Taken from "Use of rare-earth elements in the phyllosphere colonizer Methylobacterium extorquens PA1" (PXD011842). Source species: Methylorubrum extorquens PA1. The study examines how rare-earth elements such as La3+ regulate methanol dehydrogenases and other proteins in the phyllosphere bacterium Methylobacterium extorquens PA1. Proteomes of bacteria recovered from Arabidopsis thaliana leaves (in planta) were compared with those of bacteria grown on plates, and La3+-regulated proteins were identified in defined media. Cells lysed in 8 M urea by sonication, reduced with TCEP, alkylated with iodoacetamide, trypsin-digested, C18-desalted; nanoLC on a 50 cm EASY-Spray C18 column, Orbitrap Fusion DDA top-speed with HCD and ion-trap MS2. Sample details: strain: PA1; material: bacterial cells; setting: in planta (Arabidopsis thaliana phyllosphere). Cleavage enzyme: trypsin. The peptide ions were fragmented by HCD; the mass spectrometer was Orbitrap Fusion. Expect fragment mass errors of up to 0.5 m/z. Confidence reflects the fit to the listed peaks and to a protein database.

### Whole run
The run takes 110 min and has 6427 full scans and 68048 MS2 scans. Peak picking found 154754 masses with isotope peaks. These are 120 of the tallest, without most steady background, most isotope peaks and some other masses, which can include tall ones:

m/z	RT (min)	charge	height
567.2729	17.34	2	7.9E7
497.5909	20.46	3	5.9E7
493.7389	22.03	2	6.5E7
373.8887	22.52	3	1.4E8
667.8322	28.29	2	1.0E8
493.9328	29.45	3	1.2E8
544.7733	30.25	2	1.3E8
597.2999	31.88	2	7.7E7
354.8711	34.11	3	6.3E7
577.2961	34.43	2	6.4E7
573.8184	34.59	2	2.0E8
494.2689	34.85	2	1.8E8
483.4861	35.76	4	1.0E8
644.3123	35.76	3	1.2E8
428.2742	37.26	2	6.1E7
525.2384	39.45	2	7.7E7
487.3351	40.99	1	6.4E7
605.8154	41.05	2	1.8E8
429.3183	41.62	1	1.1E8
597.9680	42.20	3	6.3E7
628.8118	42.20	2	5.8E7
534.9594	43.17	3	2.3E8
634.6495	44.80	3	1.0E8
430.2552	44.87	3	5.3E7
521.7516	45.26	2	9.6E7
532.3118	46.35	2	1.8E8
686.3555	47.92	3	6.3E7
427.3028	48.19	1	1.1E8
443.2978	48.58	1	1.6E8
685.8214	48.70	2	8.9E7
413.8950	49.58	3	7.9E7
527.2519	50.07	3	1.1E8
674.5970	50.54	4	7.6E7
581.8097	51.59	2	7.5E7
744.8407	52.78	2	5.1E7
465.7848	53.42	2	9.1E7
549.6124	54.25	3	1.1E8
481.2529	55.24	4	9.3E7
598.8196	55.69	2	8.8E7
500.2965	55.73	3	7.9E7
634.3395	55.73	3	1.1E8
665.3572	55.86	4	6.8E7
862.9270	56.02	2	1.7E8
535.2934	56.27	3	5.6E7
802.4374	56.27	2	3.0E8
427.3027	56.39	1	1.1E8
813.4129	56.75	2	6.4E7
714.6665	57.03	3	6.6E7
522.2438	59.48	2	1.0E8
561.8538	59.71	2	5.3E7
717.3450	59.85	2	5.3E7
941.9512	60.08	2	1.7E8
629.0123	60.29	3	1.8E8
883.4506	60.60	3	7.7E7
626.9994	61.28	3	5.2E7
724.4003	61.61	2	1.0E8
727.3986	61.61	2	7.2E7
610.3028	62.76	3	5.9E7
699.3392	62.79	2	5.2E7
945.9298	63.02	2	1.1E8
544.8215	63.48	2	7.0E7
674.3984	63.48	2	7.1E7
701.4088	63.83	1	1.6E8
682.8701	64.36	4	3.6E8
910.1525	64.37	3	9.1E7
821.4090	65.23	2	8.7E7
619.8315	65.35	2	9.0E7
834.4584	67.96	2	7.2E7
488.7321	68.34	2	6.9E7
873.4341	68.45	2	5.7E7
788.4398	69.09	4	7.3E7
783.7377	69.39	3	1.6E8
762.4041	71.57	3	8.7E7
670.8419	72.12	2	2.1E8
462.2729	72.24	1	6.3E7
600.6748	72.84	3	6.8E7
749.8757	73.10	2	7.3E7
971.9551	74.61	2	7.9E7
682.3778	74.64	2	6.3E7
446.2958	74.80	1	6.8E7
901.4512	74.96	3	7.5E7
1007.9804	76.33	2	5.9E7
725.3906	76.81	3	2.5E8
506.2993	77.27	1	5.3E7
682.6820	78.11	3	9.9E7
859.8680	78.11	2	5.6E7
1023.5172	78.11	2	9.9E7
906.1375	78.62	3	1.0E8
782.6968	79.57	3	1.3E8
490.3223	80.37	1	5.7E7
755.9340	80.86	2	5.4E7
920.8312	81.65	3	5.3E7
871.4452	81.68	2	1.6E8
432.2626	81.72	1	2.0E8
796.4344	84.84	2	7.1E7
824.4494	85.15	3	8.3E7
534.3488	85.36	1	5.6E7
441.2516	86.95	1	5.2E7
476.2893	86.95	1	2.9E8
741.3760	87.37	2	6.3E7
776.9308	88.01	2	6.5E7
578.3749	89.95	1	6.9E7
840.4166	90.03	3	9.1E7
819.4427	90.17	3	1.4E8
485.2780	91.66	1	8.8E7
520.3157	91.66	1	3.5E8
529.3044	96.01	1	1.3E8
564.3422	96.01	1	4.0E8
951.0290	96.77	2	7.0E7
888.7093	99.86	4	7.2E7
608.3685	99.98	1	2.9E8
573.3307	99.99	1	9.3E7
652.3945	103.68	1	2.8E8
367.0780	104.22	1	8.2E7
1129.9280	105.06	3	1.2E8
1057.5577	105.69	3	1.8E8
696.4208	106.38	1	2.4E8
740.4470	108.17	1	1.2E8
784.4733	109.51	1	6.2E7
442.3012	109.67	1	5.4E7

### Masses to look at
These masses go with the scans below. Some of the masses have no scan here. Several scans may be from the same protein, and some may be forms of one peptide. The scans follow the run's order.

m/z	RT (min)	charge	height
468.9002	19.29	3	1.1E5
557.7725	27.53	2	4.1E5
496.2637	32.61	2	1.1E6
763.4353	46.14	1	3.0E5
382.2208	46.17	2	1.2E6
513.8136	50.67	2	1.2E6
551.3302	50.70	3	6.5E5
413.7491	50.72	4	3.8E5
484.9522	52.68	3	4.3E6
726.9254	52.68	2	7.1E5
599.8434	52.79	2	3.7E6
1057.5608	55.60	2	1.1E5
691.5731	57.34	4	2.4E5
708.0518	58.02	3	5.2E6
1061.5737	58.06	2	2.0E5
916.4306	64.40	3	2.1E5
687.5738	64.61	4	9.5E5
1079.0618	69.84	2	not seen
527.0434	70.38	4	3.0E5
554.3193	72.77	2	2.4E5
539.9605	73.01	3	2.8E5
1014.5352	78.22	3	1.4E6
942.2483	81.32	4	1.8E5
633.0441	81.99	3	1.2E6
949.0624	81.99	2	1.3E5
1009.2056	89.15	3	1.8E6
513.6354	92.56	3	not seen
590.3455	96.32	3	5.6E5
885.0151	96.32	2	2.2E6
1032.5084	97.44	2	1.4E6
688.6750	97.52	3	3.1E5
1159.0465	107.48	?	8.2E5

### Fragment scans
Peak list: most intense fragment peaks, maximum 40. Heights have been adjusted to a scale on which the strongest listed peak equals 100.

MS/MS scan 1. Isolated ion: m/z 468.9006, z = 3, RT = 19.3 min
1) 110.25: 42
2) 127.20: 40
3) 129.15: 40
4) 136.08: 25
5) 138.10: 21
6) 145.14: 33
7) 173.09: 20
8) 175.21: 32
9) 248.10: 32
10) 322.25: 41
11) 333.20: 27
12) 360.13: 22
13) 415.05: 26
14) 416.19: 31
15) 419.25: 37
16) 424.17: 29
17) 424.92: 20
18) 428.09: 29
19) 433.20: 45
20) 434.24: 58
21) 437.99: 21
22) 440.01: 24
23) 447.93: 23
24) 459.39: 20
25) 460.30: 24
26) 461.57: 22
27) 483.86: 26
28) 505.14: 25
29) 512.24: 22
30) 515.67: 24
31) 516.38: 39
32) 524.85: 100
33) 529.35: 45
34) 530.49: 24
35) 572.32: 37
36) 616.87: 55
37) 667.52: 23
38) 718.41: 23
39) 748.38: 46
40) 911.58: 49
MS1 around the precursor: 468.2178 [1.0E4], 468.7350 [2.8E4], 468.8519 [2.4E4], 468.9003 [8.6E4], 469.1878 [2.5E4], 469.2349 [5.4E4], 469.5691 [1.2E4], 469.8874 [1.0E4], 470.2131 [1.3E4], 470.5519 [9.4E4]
Assignment: ATAIHYENATSAR - near certain, 99%
Source protein: Glycosyl transferase family 2 (Mchl_0791, B7L0I7, Methylorubrum extorquens)
Marked peaks:
110.25: imm H
136.08: imm Y
145.14: a2
173.09: b2
175.21: y1
248.10: b5 2+
333.20: y3
434.24: y4
505.14: y5
524.85: y9 2+
616.87: y11 2+
667.52: y12 2+
748.38: y7
911.58: y8

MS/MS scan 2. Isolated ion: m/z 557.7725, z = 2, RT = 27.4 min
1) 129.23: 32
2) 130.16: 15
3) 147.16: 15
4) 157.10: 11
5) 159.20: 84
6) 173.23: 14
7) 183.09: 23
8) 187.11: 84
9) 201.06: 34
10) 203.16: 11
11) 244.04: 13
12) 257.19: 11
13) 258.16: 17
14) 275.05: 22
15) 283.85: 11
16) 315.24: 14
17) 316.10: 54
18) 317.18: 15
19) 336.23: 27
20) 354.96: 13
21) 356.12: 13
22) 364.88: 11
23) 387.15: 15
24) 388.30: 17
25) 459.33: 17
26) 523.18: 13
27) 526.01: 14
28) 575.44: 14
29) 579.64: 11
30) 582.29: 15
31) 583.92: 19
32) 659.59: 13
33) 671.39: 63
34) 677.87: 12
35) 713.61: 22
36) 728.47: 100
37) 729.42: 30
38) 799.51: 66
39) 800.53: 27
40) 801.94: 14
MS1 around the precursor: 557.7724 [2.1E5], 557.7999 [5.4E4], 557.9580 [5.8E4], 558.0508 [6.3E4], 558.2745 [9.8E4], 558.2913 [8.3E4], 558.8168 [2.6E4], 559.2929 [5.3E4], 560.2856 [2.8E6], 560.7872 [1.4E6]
Assignment: DAEAGPDALQK - near certain, 99%
Source protein: Tripartite tricarboxylate transporter substrate binding protein BugD (Mchl_1516, B7KS22, Methylorubrum extorquens)
Marked peaks:
129.23: y1-H2O
147.16: y1
159.20: a2
187.11: b2
257.19: y2-H2O
258.16: y2-NH3
316.10: b3
336.23: y6 2+
364.88: y7 2+
387.15: b4
388.30: y3
459.33: y4
523.18: b6-H2O
671.39: y6
728.47: y7
729.42: y7 isotope
799.51: y8
800.53: y8 isotope

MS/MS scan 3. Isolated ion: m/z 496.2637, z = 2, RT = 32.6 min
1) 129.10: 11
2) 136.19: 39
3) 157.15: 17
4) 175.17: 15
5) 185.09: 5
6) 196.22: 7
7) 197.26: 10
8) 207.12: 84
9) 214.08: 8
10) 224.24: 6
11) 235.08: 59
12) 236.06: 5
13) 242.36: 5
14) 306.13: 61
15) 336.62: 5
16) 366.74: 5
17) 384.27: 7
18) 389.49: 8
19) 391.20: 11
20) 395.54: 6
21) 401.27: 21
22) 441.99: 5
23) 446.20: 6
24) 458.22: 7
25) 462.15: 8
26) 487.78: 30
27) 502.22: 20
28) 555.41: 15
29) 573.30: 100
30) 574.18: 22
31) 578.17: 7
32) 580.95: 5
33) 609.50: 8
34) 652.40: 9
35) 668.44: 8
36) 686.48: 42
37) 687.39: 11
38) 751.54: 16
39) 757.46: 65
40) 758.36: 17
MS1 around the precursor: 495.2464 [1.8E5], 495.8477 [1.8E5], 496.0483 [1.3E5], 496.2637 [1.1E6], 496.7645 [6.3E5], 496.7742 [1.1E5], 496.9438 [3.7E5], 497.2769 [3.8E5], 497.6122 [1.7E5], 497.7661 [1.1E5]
Assignment: AYAIATPER - near certain, 99%
Source protein: Tripartite tricarboxylate transporter substrate binding protein BugD (Mchl_1516, B7KS22, Methylorubrum extorquens)
Marked peaks:
136.19: imm Y
157.15: y1-H2O
175.17: y1
207.12: a2
235.08: b2
306.13: b3
384.27: y3-NH3
401.27: y3
502.22: y4
573.30: y5
574.18: y5 isotope
668.44: y6-H2O
686.48: y6
687.39: y6 isotope
757.46: y7
758.36: y7 isotope

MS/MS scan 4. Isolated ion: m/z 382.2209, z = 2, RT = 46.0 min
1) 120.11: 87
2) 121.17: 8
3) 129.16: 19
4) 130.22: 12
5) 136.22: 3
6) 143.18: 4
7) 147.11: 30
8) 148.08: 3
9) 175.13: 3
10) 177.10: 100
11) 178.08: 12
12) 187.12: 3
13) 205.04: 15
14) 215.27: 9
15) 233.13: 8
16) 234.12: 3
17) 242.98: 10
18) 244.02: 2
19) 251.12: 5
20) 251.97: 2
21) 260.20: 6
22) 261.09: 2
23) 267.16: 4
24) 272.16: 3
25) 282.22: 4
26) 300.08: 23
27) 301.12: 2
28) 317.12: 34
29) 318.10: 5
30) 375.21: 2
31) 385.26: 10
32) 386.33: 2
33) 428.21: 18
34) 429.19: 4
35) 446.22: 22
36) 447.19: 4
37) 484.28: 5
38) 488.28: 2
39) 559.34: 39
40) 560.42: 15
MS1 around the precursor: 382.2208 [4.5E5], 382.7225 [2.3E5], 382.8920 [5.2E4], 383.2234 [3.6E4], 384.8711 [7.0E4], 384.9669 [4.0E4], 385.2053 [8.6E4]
Assignment: GFIEGLK - near certain, 99%
Source protein: Tripartite tricarboxylate transporter substrate binding protein BugD (Mchl_1516, B7KS22, Methylorubrum extorquens)
Marked peaks:
120.11: imm F
129.16: y1-H2O
147.11: y1
177.10: a2
187.12: b2-H2O
205.04: b2
260.20: y2
300.08: b3-H2O or y3-NH3
317.12: y3
318.10: b3
428.21: y4-H2O
446.22: y4
447.19: b4
559.34: y5
560.42: y5 isotope

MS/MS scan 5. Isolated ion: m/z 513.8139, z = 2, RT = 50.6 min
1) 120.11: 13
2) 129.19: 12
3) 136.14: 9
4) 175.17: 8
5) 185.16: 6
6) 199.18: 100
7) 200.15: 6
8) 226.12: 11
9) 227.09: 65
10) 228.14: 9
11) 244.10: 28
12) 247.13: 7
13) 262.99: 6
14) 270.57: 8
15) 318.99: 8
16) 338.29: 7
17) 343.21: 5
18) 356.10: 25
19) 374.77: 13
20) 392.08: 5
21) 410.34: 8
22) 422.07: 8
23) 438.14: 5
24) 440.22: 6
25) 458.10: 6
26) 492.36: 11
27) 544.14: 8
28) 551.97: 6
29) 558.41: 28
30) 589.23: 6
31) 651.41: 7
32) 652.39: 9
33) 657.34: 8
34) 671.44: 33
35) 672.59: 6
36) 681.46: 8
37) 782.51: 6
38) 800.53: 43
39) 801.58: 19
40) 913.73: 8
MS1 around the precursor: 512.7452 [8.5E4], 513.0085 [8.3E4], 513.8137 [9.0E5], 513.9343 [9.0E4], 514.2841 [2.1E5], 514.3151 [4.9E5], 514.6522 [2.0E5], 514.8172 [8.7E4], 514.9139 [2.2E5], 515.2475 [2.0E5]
Assignment: ILELGGTVPK - near certain, 99%
Source protein: Tripartite tricarboxylate transporter substrate binding protein BugD (Mchl_1516, B7KS22, Methylorubrum extorquens)
Marked peaks:
129.19: y1-H2O
199.18: a2
226.12: y2-H2O
227.09: b2
244.10: y2
338.29: b3-H2O
343.21: y3
356.10: b3
558.41: y6
671.44: y7
672.59: y7 isotope
782.51: y8-H2O
800.53: y8
801.58: y8 isotope
913.73: y9

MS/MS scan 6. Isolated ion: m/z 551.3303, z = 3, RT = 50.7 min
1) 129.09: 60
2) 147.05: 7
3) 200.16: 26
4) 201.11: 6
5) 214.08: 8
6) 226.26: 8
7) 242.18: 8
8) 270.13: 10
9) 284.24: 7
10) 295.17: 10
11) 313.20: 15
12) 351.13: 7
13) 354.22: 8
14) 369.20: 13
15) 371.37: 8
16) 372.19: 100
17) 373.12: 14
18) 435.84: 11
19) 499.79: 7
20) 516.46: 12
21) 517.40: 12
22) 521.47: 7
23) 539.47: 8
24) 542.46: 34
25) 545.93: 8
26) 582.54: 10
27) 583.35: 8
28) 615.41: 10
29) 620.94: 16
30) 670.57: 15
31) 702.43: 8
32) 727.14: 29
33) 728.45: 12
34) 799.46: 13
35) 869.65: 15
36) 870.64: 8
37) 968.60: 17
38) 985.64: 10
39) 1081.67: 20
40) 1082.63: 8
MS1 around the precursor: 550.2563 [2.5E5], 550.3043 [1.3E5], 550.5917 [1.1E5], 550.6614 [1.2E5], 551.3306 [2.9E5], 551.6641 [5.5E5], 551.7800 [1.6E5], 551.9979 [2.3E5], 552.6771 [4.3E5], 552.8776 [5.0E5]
Assignment: AKLVAALDAALKDPGAK - near certain, 99%
Source protein: Tripartite tricarboxylate transporter substrate binding protein BugD (Mchl_1516, B7KS22, Methylorubrum extorquens)
Marked peaks:
129.09: y1-H2O
147.05: y1
200.16: b2
242.18: b5 2+
295.17: b3-H2O
313.20: b3
354.22: y4-H2O
372.19: y4
373.12: y4 isotope
435.84: y9 2+
615.41: y6
620.94: y13 2+
670.57: y14 2+
727.14: y15 2+
728.45: y7
799.46: y8
985.64: y10

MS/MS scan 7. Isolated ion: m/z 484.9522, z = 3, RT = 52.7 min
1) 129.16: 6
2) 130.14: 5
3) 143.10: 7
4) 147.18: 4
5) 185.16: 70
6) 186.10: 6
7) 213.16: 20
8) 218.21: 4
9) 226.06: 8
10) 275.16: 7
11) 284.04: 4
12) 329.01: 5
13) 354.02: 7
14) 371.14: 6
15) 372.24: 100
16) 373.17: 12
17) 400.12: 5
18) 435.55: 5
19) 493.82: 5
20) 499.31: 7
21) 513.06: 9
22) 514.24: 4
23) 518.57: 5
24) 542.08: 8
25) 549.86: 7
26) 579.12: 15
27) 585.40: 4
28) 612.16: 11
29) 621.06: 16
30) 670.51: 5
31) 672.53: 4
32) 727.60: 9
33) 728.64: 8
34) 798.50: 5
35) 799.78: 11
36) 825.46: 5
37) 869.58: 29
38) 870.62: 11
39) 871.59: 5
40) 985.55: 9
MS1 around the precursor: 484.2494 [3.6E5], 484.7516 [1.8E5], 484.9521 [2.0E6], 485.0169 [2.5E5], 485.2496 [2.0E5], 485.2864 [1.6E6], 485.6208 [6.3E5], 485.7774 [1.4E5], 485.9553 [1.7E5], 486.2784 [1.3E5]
Compared with scan 6, this peptide measures about 199.13 Da lighter. Recurring here: that scan's y1, y4, y10, y13 2+ and y14 2+.
Assignment: LVAALDAALKDPGAK - near certain, 99%
Source protein: Tripartite tricarboxylate transporter substrate binding protein BugD (Mchl_1516, B7KS22, Methylorubrum extorquens)
Marked peaks:
129.16: y1-H2O
147.18: y1
185.16: a2
213.16: b2
218.21: y2
275.16: y3
372.24: y4
373.17: y4 isotope
549.86: y11 2+
585.40: y12 2+
612.16: y13-H2O 2+ or y13-NH3 2+
621.06: y13 2+
670.51: y14 2+
985.55: y10

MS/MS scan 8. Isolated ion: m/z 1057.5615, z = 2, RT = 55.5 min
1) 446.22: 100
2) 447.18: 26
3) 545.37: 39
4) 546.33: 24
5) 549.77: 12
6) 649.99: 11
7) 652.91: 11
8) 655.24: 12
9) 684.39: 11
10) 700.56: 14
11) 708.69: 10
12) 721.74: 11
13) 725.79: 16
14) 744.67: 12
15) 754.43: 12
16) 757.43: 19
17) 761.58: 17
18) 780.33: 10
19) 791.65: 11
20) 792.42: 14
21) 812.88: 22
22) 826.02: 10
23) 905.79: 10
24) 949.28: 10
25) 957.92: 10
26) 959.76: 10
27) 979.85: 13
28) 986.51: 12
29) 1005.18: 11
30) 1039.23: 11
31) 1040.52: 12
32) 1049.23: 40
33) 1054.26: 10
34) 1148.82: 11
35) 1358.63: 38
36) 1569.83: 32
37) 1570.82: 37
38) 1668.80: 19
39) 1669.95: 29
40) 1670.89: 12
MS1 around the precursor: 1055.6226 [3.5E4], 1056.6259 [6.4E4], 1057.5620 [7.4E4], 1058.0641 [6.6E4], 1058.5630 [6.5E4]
Assignment: AYAIATPERSPSLPDVPTTK - very likely, 90%
Source protein: Tripartite tricarboxylate transporter substrate binding protein BugD (Mchl_1516, B7KS22, Methylorubrum extorquens)
Marked peaks:
446.22: y4
447.18: y4 isotope
545.37: y5
757.43: y7
812.88: y15 2+
1569.83: b15
1570.82: b15 isotope
1668.80: b16

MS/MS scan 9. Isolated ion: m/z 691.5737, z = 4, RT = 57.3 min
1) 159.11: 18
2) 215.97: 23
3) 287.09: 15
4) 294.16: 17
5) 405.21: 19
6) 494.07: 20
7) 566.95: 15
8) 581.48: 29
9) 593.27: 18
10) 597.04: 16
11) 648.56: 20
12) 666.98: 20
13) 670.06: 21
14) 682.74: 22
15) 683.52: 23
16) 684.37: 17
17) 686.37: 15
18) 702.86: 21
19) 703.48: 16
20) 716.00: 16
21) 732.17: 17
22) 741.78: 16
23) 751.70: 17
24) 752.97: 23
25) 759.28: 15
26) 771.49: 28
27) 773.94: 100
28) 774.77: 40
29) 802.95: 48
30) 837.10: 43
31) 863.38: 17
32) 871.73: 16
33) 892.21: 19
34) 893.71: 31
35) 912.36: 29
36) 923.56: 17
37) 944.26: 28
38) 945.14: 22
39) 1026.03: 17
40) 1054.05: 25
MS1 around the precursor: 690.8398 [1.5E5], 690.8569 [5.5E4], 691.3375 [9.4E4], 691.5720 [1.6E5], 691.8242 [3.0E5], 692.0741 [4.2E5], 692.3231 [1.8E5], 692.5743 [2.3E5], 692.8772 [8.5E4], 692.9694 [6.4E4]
Assignment: ASQASPDGYTIMMGHM(ox)GTHGAAPALFK - toss-up, 55% or ASQASPDGYTIMM(ox)GHMGTHGAAPALFK - long shot, 35% or ASQASPDGYTIM(ox)MGHMGTHGAAPALFK - long shot, 5%
Source protein: Tripartite tricarboxylate transporter substrate binding protein BugD (Mchl_1516, B7KS22, Methylorubrum extorquens)
Marked peaks, assuming the first:
159.11: b2
287.09: b3
294.16: y2
771.49: y15 2+
773.94: y22 3+
802.95: y23 3+
837.10: y16 2+
893.71: y17 2+
944.26: y18 2+
1054.05: y20 2+

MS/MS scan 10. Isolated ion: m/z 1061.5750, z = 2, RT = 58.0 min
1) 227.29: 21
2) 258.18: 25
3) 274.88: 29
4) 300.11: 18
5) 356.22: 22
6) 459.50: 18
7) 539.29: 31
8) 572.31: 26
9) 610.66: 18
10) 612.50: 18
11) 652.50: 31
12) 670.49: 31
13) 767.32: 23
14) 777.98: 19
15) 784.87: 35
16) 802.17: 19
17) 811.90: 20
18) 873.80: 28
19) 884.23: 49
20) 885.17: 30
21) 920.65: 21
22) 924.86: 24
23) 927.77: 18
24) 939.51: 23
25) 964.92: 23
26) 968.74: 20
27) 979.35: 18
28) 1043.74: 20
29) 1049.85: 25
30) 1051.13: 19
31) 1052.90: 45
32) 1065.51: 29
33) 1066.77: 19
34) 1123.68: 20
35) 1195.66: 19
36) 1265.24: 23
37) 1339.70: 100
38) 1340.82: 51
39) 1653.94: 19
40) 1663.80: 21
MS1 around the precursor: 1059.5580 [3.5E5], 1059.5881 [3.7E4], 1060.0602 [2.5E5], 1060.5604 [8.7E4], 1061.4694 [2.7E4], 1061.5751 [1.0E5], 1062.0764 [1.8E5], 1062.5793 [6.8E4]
Compared with scan 5, the neutral mass is about 1095.52 Da heavier. The peaks in common include that scan's b2 and b3. Moved by the same mass: that scan's y2 to 1339.70 (y13 here), y6 to 1653.94 (y17 here).
Assignment: ILELGGTVPKDAEAGPDALQK - very likely, 90%
Source protein: Tripartite tricarboxylate transporter substrate binding protein BugD (Mchl_1516, B7KS22, Methylorubrum extorquens)
Marked peaks:
227.29: b2
258.18: y2-NH3
274.88: y2
356.22: b3
459.50: y4
670.49: y13 2+
884.23: y18 2+
939.51: y19-H2O 2+
1052.90: prec-H2O 2+
1123.68: b11
1339.70: y13
1340.82: y13 isotope
1653.94: y17
1663.80: b17

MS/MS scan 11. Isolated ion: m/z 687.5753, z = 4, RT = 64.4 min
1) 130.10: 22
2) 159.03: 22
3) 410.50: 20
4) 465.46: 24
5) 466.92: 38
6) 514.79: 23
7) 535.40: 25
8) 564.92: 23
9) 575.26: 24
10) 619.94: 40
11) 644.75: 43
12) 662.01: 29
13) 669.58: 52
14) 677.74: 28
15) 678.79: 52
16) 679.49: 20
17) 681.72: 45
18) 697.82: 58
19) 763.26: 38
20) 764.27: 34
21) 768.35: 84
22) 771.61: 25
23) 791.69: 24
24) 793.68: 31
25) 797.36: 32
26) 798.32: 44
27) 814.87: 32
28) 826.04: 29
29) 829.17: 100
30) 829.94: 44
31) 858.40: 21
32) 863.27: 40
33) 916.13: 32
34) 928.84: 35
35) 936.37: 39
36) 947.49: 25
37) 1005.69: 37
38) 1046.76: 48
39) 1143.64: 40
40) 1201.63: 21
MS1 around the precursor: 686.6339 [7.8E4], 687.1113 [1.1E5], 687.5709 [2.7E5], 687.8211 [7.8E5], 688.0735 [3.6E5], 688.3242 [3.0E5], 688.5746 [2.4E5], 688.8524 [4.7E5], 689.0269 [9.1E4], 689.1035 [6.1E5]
Assignment: ASQASPDGYTIMMGHMGTHGAAPALFK - very likely, 90%
Source protein: Tripartite tricarboxylate transporter substrate binding protein BugD (Mchl_1516, B7KS22, Methylorubrum extorquens)
Marked peaks:
130.10: y1-NH3
159.03: b2
535.40: y11 2+
575.26: y5
669.58: y13 2+
677.74: b13 2+ or b20 3+
678.79: y19 3+
697.82: y14 2+ or y20 3+
763.26: y15 2+
768.35: y22 3+
797.36: y23 3+
829.17: y16 2+
936.37: y18 2+

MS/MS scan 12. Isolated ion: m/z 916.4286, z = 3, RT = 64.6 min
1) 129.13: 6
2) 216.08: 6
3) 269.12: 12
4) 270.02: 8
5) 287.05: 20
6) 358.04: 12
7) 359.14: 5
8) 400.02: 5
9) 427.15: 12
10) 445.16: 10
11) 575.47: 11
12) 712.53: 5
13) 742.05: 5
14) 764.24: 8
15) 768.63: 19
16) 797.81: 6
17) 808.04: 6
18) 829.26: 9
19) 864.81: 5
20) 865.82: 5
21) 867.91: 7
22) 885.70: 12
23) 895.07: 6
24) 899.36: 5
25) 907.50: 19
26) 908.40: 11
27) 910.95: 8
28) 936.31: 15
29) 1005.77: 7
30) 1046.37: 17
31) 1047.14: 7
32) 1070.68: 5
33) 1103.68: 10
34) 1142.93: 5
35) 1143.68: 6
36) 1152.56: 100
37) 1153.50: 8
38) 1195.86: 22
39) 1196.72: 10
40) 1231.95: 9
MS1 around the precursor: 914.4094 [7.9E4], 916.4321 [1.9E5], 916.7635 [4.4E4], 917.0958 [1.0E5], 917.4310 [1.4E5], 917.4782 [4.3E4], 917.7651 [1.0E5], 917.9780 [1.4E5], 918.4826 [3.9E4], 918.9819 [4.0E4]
The same neutral mass as scan 11, at another charge and at about the same time. Recurring here: scan 11's y5, y16 2+, y18 2+ and y22 3+.
Assignment: ASQASPDGYTIMMGHMGTHGAAPALFK - very likely, 90%
Source protein: Tripartite tricarboxylate transporter substrate binding protein BugD (Mchl_1516, B7KS22, Methylorubrum extorquens)
Marked peaks:
129.13: y1-H2O
269.12: b3-H2O
287.05: b3
358.04: b4
427.15: b5-H2O
445.16: b5
575.47: y5
768.63: y22 3+
829.26: y16 2+
885.70: y17 2+
936.31: y18 2+
1046.37: y20 2+
1103.68: y21 2+
1142.93: y22-H2O 2+
1195.86: y23 2+

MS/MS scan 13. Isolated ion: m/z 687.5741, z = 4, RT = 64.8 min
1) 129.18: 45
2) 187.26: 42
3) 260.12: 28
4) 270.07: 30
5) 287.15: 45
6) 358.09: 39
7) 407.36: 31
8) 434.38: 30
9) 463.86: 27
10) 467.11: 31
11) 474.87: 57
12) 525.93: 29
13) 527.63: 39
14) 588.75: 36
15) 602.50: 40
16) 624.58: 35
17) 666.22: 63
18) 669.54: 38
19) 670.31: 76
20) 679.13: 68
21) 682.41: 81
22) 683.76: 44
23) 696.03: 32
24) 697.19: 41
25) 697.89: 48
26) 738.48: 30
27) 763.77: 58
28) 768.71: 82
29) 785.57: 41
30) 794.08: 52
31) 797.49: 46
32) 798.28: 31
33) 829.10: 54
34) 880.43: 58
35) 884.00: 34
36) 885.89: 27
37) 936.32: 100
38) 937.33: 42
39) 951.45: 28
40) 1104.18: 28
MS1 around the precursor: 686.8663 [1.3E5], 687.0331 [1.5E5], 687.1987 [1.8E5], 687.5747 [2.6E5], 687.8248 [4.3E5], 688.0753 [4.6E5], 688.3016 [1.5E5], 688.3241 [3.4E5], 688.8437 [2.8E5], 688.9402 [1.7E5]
The same neutral mass as scan 12, at another charge and at about the same time. Recurring here: that scan's b3, b4, y16 2+, y17 2+, y18 2+ and y22 3+.
Assignment: ASQASPDGYTIMMGHMGTHGAAPALFK - very likely, 90%
Source protein: Tripartite tricarboxylate transporter substrate binding protein BugD (Mchl_1516, B7KS22, Methylorubrum extorquens)
Marked peaks:
129.18: y1-H2O
270.07: b3-NH3
287.15: b3
358.09: b4
407.36: y3
624.58: y18 3+
669.54: y13 2+
697.89: y14 2+ or y20 3+
763.77: y15 2+
768.71: y22 3+
797.49: y23 3+
829.10: y16 2+
885.89: y17 2+
936.32: y18 2+

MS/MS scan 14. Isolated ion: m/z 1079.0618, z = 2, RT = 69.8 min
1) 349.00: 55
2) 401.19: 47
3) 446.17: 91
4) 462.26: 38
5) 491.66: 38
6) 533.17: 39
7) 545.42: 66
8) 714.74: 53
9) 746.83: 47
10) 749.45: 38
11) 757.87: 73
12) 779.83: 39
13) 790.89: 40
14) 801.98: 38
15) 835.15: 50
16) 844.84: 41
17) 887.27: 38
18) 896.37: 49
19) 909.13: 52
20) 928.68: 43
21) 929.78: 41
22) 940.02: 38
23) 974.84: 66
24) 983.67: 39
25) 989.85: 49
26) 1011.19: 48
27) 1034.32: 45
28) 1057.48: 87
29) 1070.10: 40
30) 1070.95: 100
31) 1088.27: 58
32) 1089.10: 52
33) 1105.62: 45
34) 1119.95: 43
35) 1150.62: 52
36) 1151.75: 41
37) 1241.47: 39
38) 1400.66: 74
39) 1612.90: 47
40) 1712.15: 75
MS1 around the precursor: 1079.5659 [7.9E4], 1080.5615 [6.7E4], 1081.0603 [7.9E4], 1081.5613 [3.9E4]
Assignment: (carb)-AYAIATPERSPSLPDVPTTK - toss-up, 40%
Source protein: Tripartite tricarboxylate transporter substrate binding protein BugD (Mchl_1516, B7KS22, Methylorubrum extorquens), if the peptide is right
Marked peaks:
349.00: b3 or y3
446.17: y4
462.26: b4
533.17: b5
545.42: y5
1070.10: prec-H2O 2+
1400.66: b13
1612.90: b15

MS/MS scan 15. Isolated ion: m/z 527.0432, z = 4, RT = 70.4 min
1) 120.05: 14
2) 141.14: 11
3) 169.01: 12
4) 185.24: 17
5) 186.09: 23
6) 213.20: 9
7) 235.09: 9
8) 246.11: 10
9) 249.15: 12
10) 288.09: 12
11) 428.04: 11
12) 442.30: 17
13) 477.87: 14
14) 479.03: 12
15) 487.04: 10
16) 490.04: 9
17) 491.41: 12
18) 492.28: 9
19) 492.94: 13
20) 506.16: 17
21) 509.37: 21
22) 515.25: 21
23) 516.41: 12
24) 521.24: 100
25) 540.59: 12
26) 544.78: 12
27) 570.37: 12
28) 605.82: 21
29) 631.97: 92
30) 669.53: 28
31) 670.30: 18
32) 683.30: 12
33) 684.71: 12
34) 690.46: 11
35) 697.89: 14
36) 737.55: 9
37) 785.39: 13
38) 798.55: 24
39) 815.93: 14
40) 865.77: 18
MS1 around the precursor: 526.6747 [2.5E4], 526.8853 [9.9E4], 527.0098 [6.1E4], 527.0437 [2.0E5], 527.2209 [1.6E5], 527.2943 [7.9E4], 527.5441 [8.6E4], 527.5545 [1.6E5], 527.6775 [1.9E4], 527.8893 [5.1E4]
Assignment: VLYVDDRVPHLDLGAGLPR - near certain, 99%
Source protein: Glycosyl transferase family 2 (Mchl_0791, B7L0I7, Methylorubrum extorquens)
Marked peaks:
185.24: a2
213.20: b2
442.30: y4
506.16: y14 3+
570.37: y6
631.97: y17 3+
669.53: y18 3+
683.30: y7
798.55: y8
815.93: y15 2+
865.77: y16 2+

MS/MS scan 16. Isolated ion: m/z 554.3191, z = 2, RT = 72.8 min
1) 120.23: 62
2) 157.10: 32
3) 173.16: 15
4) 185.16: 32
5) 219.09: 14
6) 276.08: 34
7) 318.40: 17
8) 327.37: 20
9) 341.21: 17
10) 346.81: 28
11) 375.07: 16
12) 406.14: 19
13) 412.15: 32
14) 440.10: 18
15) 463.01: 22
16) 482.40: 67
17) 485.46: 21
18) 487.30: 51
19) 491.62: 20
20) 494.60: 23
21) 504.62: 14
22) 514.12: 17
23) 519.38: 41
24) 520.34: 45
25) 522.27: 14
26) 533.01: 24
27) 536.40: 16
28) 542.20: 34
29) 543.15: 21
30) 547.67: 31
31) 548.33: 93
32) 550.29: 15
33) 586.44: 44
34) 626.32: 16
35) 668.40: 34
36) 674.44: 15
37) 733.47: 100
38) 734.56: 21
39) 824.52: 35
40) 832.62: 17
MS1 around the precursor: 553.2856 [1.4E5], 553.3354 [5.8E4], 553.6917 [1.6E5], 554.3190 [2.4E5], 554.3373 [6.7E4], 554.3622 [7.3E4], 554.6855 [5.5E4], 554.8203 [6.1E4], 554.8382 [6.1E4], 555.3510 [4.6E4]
Assignment: AGFVFVGALAR - very likely, 90%
Source protein: Glycosyl transferase family 2 (Mchl_0791, B7L0I7, Methylorubrum extorquens)
Marked peaks:
120.23: imm F
157.10: y1-H2O
276.08: b3
341.21: y3-H2O
375.07: b4
412.15: y4-H2O
487.30: y5
522.27: b5
586.44: y6
733.47: y7
734.56: y7 isotope
832.62: y8

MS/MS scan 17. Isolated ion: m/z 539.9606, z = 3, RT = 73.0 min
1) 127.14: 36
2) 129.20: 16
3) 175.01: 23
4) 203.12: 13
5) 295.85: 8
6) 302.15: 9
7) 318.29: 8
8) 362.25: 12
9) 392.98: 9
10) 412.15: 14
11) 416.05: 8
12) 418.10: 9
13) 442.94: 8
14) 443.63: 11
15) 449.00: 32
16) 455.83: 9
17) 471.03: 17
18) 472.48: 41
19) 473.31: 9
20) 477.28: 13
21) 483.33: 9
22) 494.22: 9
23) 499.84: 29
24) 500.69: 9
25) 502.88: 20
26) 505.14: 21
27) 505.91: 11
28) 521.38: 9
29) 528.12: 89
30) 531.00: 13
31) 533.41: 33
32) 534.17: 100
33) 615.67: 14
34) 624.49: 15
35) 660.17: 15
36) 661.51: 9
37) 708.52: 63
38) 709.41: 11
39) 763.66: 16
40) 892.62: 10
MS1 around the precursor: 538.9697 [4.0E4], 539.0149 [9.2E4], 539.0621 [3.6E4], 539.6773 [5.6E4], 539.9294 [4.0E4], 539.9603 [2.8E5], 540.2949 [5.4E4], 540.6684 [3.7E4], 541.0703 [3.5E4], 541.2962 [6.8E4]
Assignment: AMPAQDLKGFIEGLK - very likely, 90%
Source protein: Tripartite tricarboxylate transporter substrate binding protein BugD (Mchl_1516, B7KS22, Methylorubrum extorquens)
Marked peaks:
129.20: y1-H2O
175.01: a2
203.12: b2
502.88: y9 2+
521.38: b10-H2O 2+
534.17: prec-H2O 3+
624.49: y11 2+
660.17: y12 2+
708.52: y13 2+

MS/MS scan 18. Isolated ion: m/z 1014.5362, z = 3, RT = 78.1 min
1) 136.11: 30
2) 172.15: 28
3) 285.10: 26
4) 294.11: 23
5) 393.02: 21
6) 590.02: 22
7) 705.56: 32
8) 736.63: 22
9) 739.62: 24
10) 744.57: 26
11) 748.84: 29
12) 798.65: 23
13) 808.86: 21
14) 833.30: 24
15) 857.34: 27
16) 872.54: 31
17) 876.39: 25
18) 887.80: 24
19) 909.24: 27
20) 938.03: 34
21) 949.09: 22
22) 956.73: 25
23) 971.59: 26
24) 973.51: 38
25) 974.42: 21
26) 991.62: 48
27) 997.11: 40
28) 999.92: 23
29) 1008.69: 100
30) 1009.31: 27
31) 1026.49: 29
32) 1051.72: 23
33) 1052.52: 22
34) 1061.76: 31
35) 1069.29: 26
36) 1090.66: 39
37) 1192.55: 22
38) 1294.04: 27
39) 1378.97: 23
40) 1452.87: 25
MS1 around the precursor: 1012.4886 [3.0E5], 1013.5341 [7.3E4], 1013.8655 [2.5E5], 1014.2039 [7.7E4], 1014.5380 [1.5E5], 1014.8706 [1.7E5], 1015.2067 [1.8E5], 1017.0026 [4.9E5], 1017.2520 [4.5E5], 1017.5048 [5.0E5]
Assignment: IVAEPM(ox)SQVLGQQVVIENVTGAGGTTGITR - toss-up, 60%
Source protein: Tripartite tricarboxylate transporter substrate binding protein BugD (Mchl_1516, B7KS22, Methylorubrum extorquens), if the peptide is right
Marked peaks:
705.56: y7
744.57: b7 or y8-H2O
798.65: b15 2+
872.54: b8
971.59: b9
991.62: y11
1008.69: prec-H2O 3+
1026.49: b19 2+
1090.66: y12

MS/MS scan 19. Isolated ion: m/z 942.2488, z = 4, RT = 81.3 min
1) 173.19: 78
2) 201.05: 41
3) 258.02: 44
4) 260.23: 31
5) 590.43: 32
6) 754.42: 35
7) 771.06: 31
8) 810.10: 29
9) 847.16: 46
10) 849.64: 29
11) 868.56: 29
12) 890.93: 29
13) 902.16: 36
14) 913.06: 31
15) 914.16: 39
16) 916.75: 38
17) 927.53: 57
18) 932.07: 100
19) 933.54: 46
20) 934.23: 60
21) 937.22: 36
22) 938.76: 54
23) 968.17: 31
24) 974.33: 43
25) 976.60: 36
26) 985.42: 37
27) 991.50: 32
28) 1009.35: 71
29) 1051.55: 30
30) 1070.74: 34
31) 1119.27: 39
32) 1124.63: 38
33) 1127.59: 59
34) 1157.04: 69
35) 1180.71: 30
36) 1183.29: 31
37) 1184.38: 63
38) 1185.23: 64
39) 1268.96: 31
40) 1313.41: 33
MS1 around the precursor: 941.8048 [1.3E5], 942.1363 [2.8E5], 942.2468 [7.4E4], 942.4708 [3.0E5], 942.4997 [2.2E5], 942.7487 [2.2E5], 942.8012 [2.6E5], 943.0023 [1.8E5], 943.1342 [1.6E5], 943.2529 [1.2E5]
Assignment: unidentified

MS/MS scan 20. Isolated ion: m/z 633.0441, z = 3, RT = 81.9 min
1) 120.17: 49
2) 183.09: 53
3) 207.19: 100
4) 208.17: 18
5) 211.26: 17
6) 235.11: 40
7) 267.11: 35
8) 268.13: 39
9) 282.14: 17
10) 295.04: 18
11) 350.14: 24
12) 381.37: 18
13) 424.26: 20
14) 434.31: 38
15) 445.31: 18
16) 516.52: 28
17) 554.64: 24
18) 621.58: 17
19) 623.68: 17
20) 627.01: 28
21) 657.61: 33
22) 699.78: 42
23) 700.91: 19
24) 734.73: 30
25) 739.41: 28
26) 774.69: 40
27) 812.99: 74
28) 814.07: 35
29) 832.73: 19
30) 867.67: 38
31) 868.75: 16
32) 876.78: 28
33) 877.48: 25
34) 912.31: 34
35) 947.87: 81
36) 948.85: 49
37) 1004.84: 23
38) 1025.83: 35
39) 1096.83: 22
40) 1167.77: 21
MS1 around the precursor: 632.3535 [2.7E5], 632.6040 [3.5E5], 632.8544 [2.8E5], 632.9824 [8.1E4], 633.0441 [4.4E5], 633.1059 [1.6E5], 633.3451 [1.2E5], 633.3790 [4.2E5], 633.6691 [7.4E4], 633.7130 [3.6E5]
Assignment: SFDPIGLAAGTPIVIVAKK - very likely, 90%
Source protein: Tripartite tricarboxylate transporter substrate binding protein BugD (Mchl_1516, B7KS22, Methylorubrum extorquens)
Marked peaks:
120.17: imm F
207.19: a2
235.11: b2
350.14: b3
434.31: y8 2+
445.31: y4
657.61: y6
774.69: y16 2+
867.67: y8
868.75: y8 isotope
1025.83: y10
1096.83: y11
1167.77: y12

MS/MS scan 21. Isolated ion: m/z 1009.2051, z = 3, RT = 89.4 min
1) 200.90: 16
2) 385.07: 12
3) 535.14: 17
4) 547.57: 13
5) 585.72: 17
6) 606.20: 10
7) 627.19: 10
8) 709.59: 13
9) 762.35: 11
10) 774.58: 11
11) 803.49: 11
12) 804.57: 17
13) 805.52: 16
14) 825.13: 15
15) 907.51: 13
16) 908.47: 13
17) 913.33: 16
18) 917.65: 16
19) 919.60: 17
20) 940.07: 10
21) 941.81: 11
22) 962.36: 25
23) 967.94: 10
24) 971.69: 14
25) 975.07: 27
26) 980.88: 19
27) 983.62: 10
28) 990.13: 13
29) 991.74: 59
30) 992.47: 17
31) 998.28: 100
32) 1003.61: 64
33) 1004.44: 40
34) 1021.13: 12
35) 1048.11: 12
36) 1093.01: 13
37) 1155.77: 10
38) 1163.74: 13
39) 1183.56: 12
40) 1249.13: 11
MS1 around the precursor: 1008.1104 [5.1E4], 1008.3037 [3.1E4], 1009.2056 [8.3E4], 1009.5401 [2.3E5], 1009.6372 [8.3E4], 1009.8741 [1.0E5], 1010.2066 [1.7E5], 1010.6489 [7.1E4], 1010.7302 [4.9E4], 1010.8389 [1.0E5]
Assignment: IVAEPMSQVLGQQVVIENVTGAGGTTGITR - toss-up, 60%
Source protein: Tripartite tricarboxylate transporter substrate binding protein BugD (Mchl_1516, B7KS22, Methylorubrum extorquens), if the peptide is right
Marked peaks:
762.35: y8
991.74: y11
1003.61: prec-H2O 3+

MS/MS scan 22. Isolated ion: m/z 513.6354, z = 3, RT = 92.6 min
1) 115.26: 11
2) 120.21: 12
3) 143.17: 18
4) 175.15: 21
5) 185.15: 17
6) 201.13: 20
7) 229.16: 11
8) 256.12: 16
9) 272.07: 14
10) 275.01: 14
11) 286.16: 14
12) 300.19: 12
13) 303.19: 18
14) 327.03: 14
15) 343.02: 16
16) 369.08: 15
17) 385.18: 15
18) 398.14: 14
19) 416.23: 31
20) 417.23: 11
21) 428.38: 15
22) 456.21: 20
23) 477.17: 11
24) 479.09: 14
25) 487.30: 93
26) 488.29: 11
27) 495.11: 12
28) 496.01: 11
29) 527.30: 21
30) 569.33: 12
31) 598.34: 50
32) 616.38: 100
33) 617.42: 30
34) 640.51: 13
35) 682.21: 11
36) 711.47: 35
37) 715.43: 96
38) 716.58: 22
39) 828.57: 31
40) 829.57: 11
Assignment: AALAEAALIVEAIQR - near certain, 99%
Source protein: Glycosyl transferase family 2 (Mchl_0791, B7L0I7, Methylorubrum extorquens)
Marked peaks:
143.17: b2
175.15: y1
256.12: b3
286.16: y2-NH3
303.19: y2
416.23: y3
417.23: y3 isotope
456.21: b5
487.30: y4
488.29: y4 isotope
527.30: b6
598.34: b7
616.38: y5
617.42: y5 isotope
711.47: b8
715.43: y6
716.58: y6 isotope
828.57: y7
829.57: y7 isotope

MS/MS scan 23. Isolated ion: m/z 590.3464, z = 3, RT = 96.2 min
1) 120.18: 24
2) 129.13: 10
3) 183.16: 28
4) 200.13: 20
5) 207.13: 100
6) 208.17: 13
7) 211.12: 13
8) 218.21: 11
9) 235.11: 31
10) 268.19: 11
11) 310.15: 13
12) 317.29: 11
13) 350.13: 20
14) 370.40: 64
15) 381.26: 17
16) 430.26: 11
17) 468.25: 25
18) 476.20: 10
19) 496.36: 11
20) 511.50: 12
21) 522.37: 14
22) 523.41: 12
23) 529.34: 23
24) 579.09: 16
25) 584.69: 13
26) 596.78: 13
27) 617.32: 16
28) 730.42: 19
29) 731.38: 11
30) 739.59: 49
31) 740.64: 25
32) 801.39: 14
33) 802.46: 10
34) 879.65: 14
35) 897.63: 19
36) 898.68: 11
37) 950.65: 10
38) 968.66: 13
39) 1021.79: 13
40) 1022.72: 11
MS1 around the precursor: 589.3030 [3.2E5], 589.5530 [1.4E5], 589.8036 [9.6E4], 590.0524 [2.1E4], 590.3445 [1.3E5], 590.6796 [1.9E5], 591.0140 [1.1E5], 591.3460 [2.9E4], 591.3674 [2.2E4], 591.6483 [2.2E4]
Relative to scan 20, this peptide measures about 128.09 Da lighter. Shared peaks include that scan's b2 and b3. Moved by the same mass, divided by the ion's charge: scan 20's y4 to 317.29 (y3 here), y6 to 529.34 (y5 here), y8 to 739.59 (y7 here), y8 2+ to 370.40 (y7 2+ here), y10 to 897.63 (y9 here).
Assignment: SFDPIGLAAGTPIVIVAK - near certain, 99%
Source protein: Tripartite tricarboxylate transporter substrate binding protein BugD (Mchl_1516, B7KS22, Methylorubrum extorquens)
Marked peaks:
120.18: imm F
129.13: y1-H2O
200.13: y2-H2O
207.13: a2
218.21: y2
235.11: b2
317.29: y3
350.13: b3
370.40: y7 2+
430.26: y4
511.50: y11-H2O 2+ or y5-H2O
529.34: y5
584.69: prec-H2O 3+
617.32: b6
730.42: b7
731.38: b7 isotope
739.59: y7
740.64: y7 isotope
801.39: b8
897.63: y9
898.68: y9 isotope
950.65: y10-H2O
968.66: y10

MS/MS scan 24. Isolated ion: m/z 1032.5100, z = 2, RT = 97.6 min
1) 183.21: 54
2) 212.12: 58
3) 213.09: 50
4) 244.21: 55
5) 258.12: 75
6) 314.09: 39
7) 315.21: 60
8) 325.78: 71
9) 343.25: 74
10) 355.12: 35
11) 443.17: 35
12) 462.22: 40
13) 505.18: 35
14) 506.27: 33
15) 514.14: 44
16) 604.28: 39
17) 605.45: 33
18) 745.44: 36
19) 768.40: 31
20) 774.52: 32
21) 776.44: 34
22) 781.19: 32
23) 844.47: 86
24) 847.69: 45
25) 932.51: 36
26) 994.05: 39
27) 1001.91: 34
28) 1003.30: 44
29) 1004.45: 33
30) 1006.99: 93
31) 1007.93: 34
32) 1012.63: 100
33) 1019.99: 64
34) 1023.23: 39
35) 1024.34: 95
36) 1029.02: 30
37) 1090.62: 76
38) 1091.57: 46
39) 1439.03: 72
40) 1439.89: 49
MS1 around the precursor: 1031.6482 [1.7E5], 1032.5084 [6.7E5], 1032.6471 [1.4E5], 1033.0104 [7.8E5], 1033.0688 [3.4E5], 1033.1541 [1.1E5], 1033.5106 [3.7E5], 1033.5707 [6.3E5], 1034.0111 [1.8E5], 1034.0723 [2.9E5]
Assignment: EAGLPDYEVSAWNAVFAPK - very likely, 90%
Source protein: Tripartite tricarboxylate transporter substrate binding protein BugD (Mchl_1516, B7KS22, Methylorubrum extorquens)
Marked peaks:
244.21: y2
258.12: b3
315.21: y3
343.25: a4
462.22: y4
847.69: y15 2+
932.51: y8
1023.23: prec-H2O 2+
1090.62: y10
1091.57: y10 isotope

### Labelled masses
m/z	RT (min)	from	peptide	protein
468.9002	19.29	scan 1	ATAIHYENATSAR	Glycosyl transferase family 2 (B7L0I7)
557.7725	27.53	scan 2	DAEAGPDALQK	Tripartite tricarboxylate transporter substrate binding protein BugD (B7KS22)
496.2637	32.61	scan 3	AYAIATPER	Tripartite tricarboxylate transporter substrate binding protein BugD (B7KS22)
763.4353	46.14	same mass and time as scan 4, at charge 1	GFIEGLK	Tripartite tricarboxylate transporter substrate binding protein BugD (B7KS22)
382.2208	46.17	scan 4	GFIEGLK	Tripartite tricarboxylate transporter substrate binding protein BugD (B7KS22)
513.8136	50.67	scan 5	ILELGGTVPK	Tripartite tricarboxylate transporter substrate binding protein BugD (B7KS22)
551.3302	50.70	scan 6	AKLVAALDAALKDPGAK	Tripartite tricarboxylate transporter substrate binding protein BugD (B7KS22)
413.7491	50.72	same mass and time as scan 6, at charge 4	AKLVAALDAALKDPGAK	Tripartite tricarboxylate transporter substrate binding protein BugD (B7KS22)
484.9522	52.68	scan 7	LVAALDAALKDPGAK	Tripartite tricarboxylate transporter substrate binding protein BugD (B7KS22)
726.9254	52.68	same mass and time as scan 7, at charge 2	LVAALDAALKDPGAK	Tripartite tricarboxylate transporter substrate binding protein BugD (B7KS22)
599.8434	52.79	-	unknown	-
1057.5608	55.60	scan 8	AYAIATPERSPSLPDVPTTK	Tripartite tricarboxylate transporter substrate binding protein BugD (B7KS22)
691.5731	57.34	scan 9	ASQASPDGYTIMMGHM(ox)GTHGAAPALFK (site uncertain)	Tripartite tricarboxylate transporter substrate binding protein BugD (B7KS22)
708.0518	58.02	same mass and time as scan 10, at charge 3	ILELGGTVPKDAEAGPDALQK	Tripartite tricarboxylate transporter substrate binding protein BugD (B7KS22)
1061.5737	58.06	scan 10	ILELGGTVPKDAEAGPDALQK	Tripartite tricarboxylate transporter substrate binding protein BugD (B7KS22)
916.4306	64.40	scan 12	ASQASPDGYTIMMGHMGTHGAAPALFK	Tripartite tricarboxylate transporter substrate binding protein BugD (B7KS22)
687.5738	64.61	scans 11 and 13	ASQASPDGYTIMMGHMGTHGAAPALFK	Tripartite tricarboxylate transporter substrate binding protein BugD (B7KS22)
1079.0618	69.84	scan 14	(carb)-AYAIATPERSPSLPDVPTTK (only a guess)	Tripartite tricarboxylate transporter substrate binding protein BugD (B7KS22), if the peptide is right
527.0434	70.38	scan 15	VLYVDDRVPHLDLGAGLPR	Glycosyl transferase family 2 (B7L0I7)
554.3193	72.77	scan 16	AGFVFVGALAR	Glycosyl transferase family 2 (B7L0I7)
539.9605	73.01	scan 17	AMPAQDLKGFIEGLK	Tripartite tricarboxylate transporter substrate binding protein BugD (B7KS22)
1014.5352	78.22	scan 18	IVAEPM(ox)SQVLGQQVVIENVTGAGGTTGITR (uncertain)	Tripartite tricarboxylate transporter substrate binding protein BugD (B7KS22), if the peptide is right
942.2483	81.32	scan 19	unknown	-
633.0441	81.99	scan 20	SFDPIGLAAGTPIVIVAKK	Tripartite tricarboxylate transporter substrate binding protein BugD (B7KS22)
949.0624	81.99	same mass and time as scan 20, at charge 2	SFDPIGLAAGTPIVIVAKK	Tripartite tricarboxylate transporter substrate binding protein BugD (B7KS22)
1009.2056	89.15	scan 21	IVAEPMSQVLGQQVVIENVTGAGGTTGITR (uncertain)	Tripartite tricarboxylate transporter substrate binding protein BugD (B7KS22), if the peptide is right
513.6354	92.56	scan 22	AALAEAALIVEAIQR	Glycosyl transferase family 2 (B7L0I7)
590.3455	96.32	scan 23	SFDPIGLAAGTPIVIVAK	Tripartite tricarboxylate transporter substrate binding protein BugD (B7KS22)
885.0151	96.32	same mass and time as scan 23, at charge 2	SFDPIGLAAGTPIVIVAK	Tripartite tricarboxylate transporter substrate binding protein BugD (B7KS22)
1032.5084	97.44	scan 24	EAGLPDYEVSAWNAVFAPK	Tripartite tricarboxylate transporter substrate binding protein BugD (B7KS22)
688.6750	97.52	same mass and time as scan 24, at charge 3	EAGLPDYEVSAWNAVFAPK	Tripartite tricarboxylate transporter substrate binding protein BugD (B7KS22)
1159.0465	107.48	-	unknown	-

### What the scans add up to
- Scans 1, 15, 16 and 22: 4 peptides of Glycosyl transferase family 2 (Mchl_0791, B7L0I7, Methylorubrum extorquens). These scans cover residues 21-35, 259-271, 316-334 and 512-522 of its 691 residues.
- Scans 2, 3, 4, 5, 6, 7, 8, 9, 10, 11, 12, 13, 17, 20, 23 and 24: 13 peptides of Tripartite tricarboxylate transporter substrate binding protein BugD (Mchl_1516, B7KS22, Methylorubrum extorquens). These scans cover residues 76-102, 111-144, 217-255, 263-279 and 282-302 of its 323 residues. Scans 14, 18 and 21 may belong here too.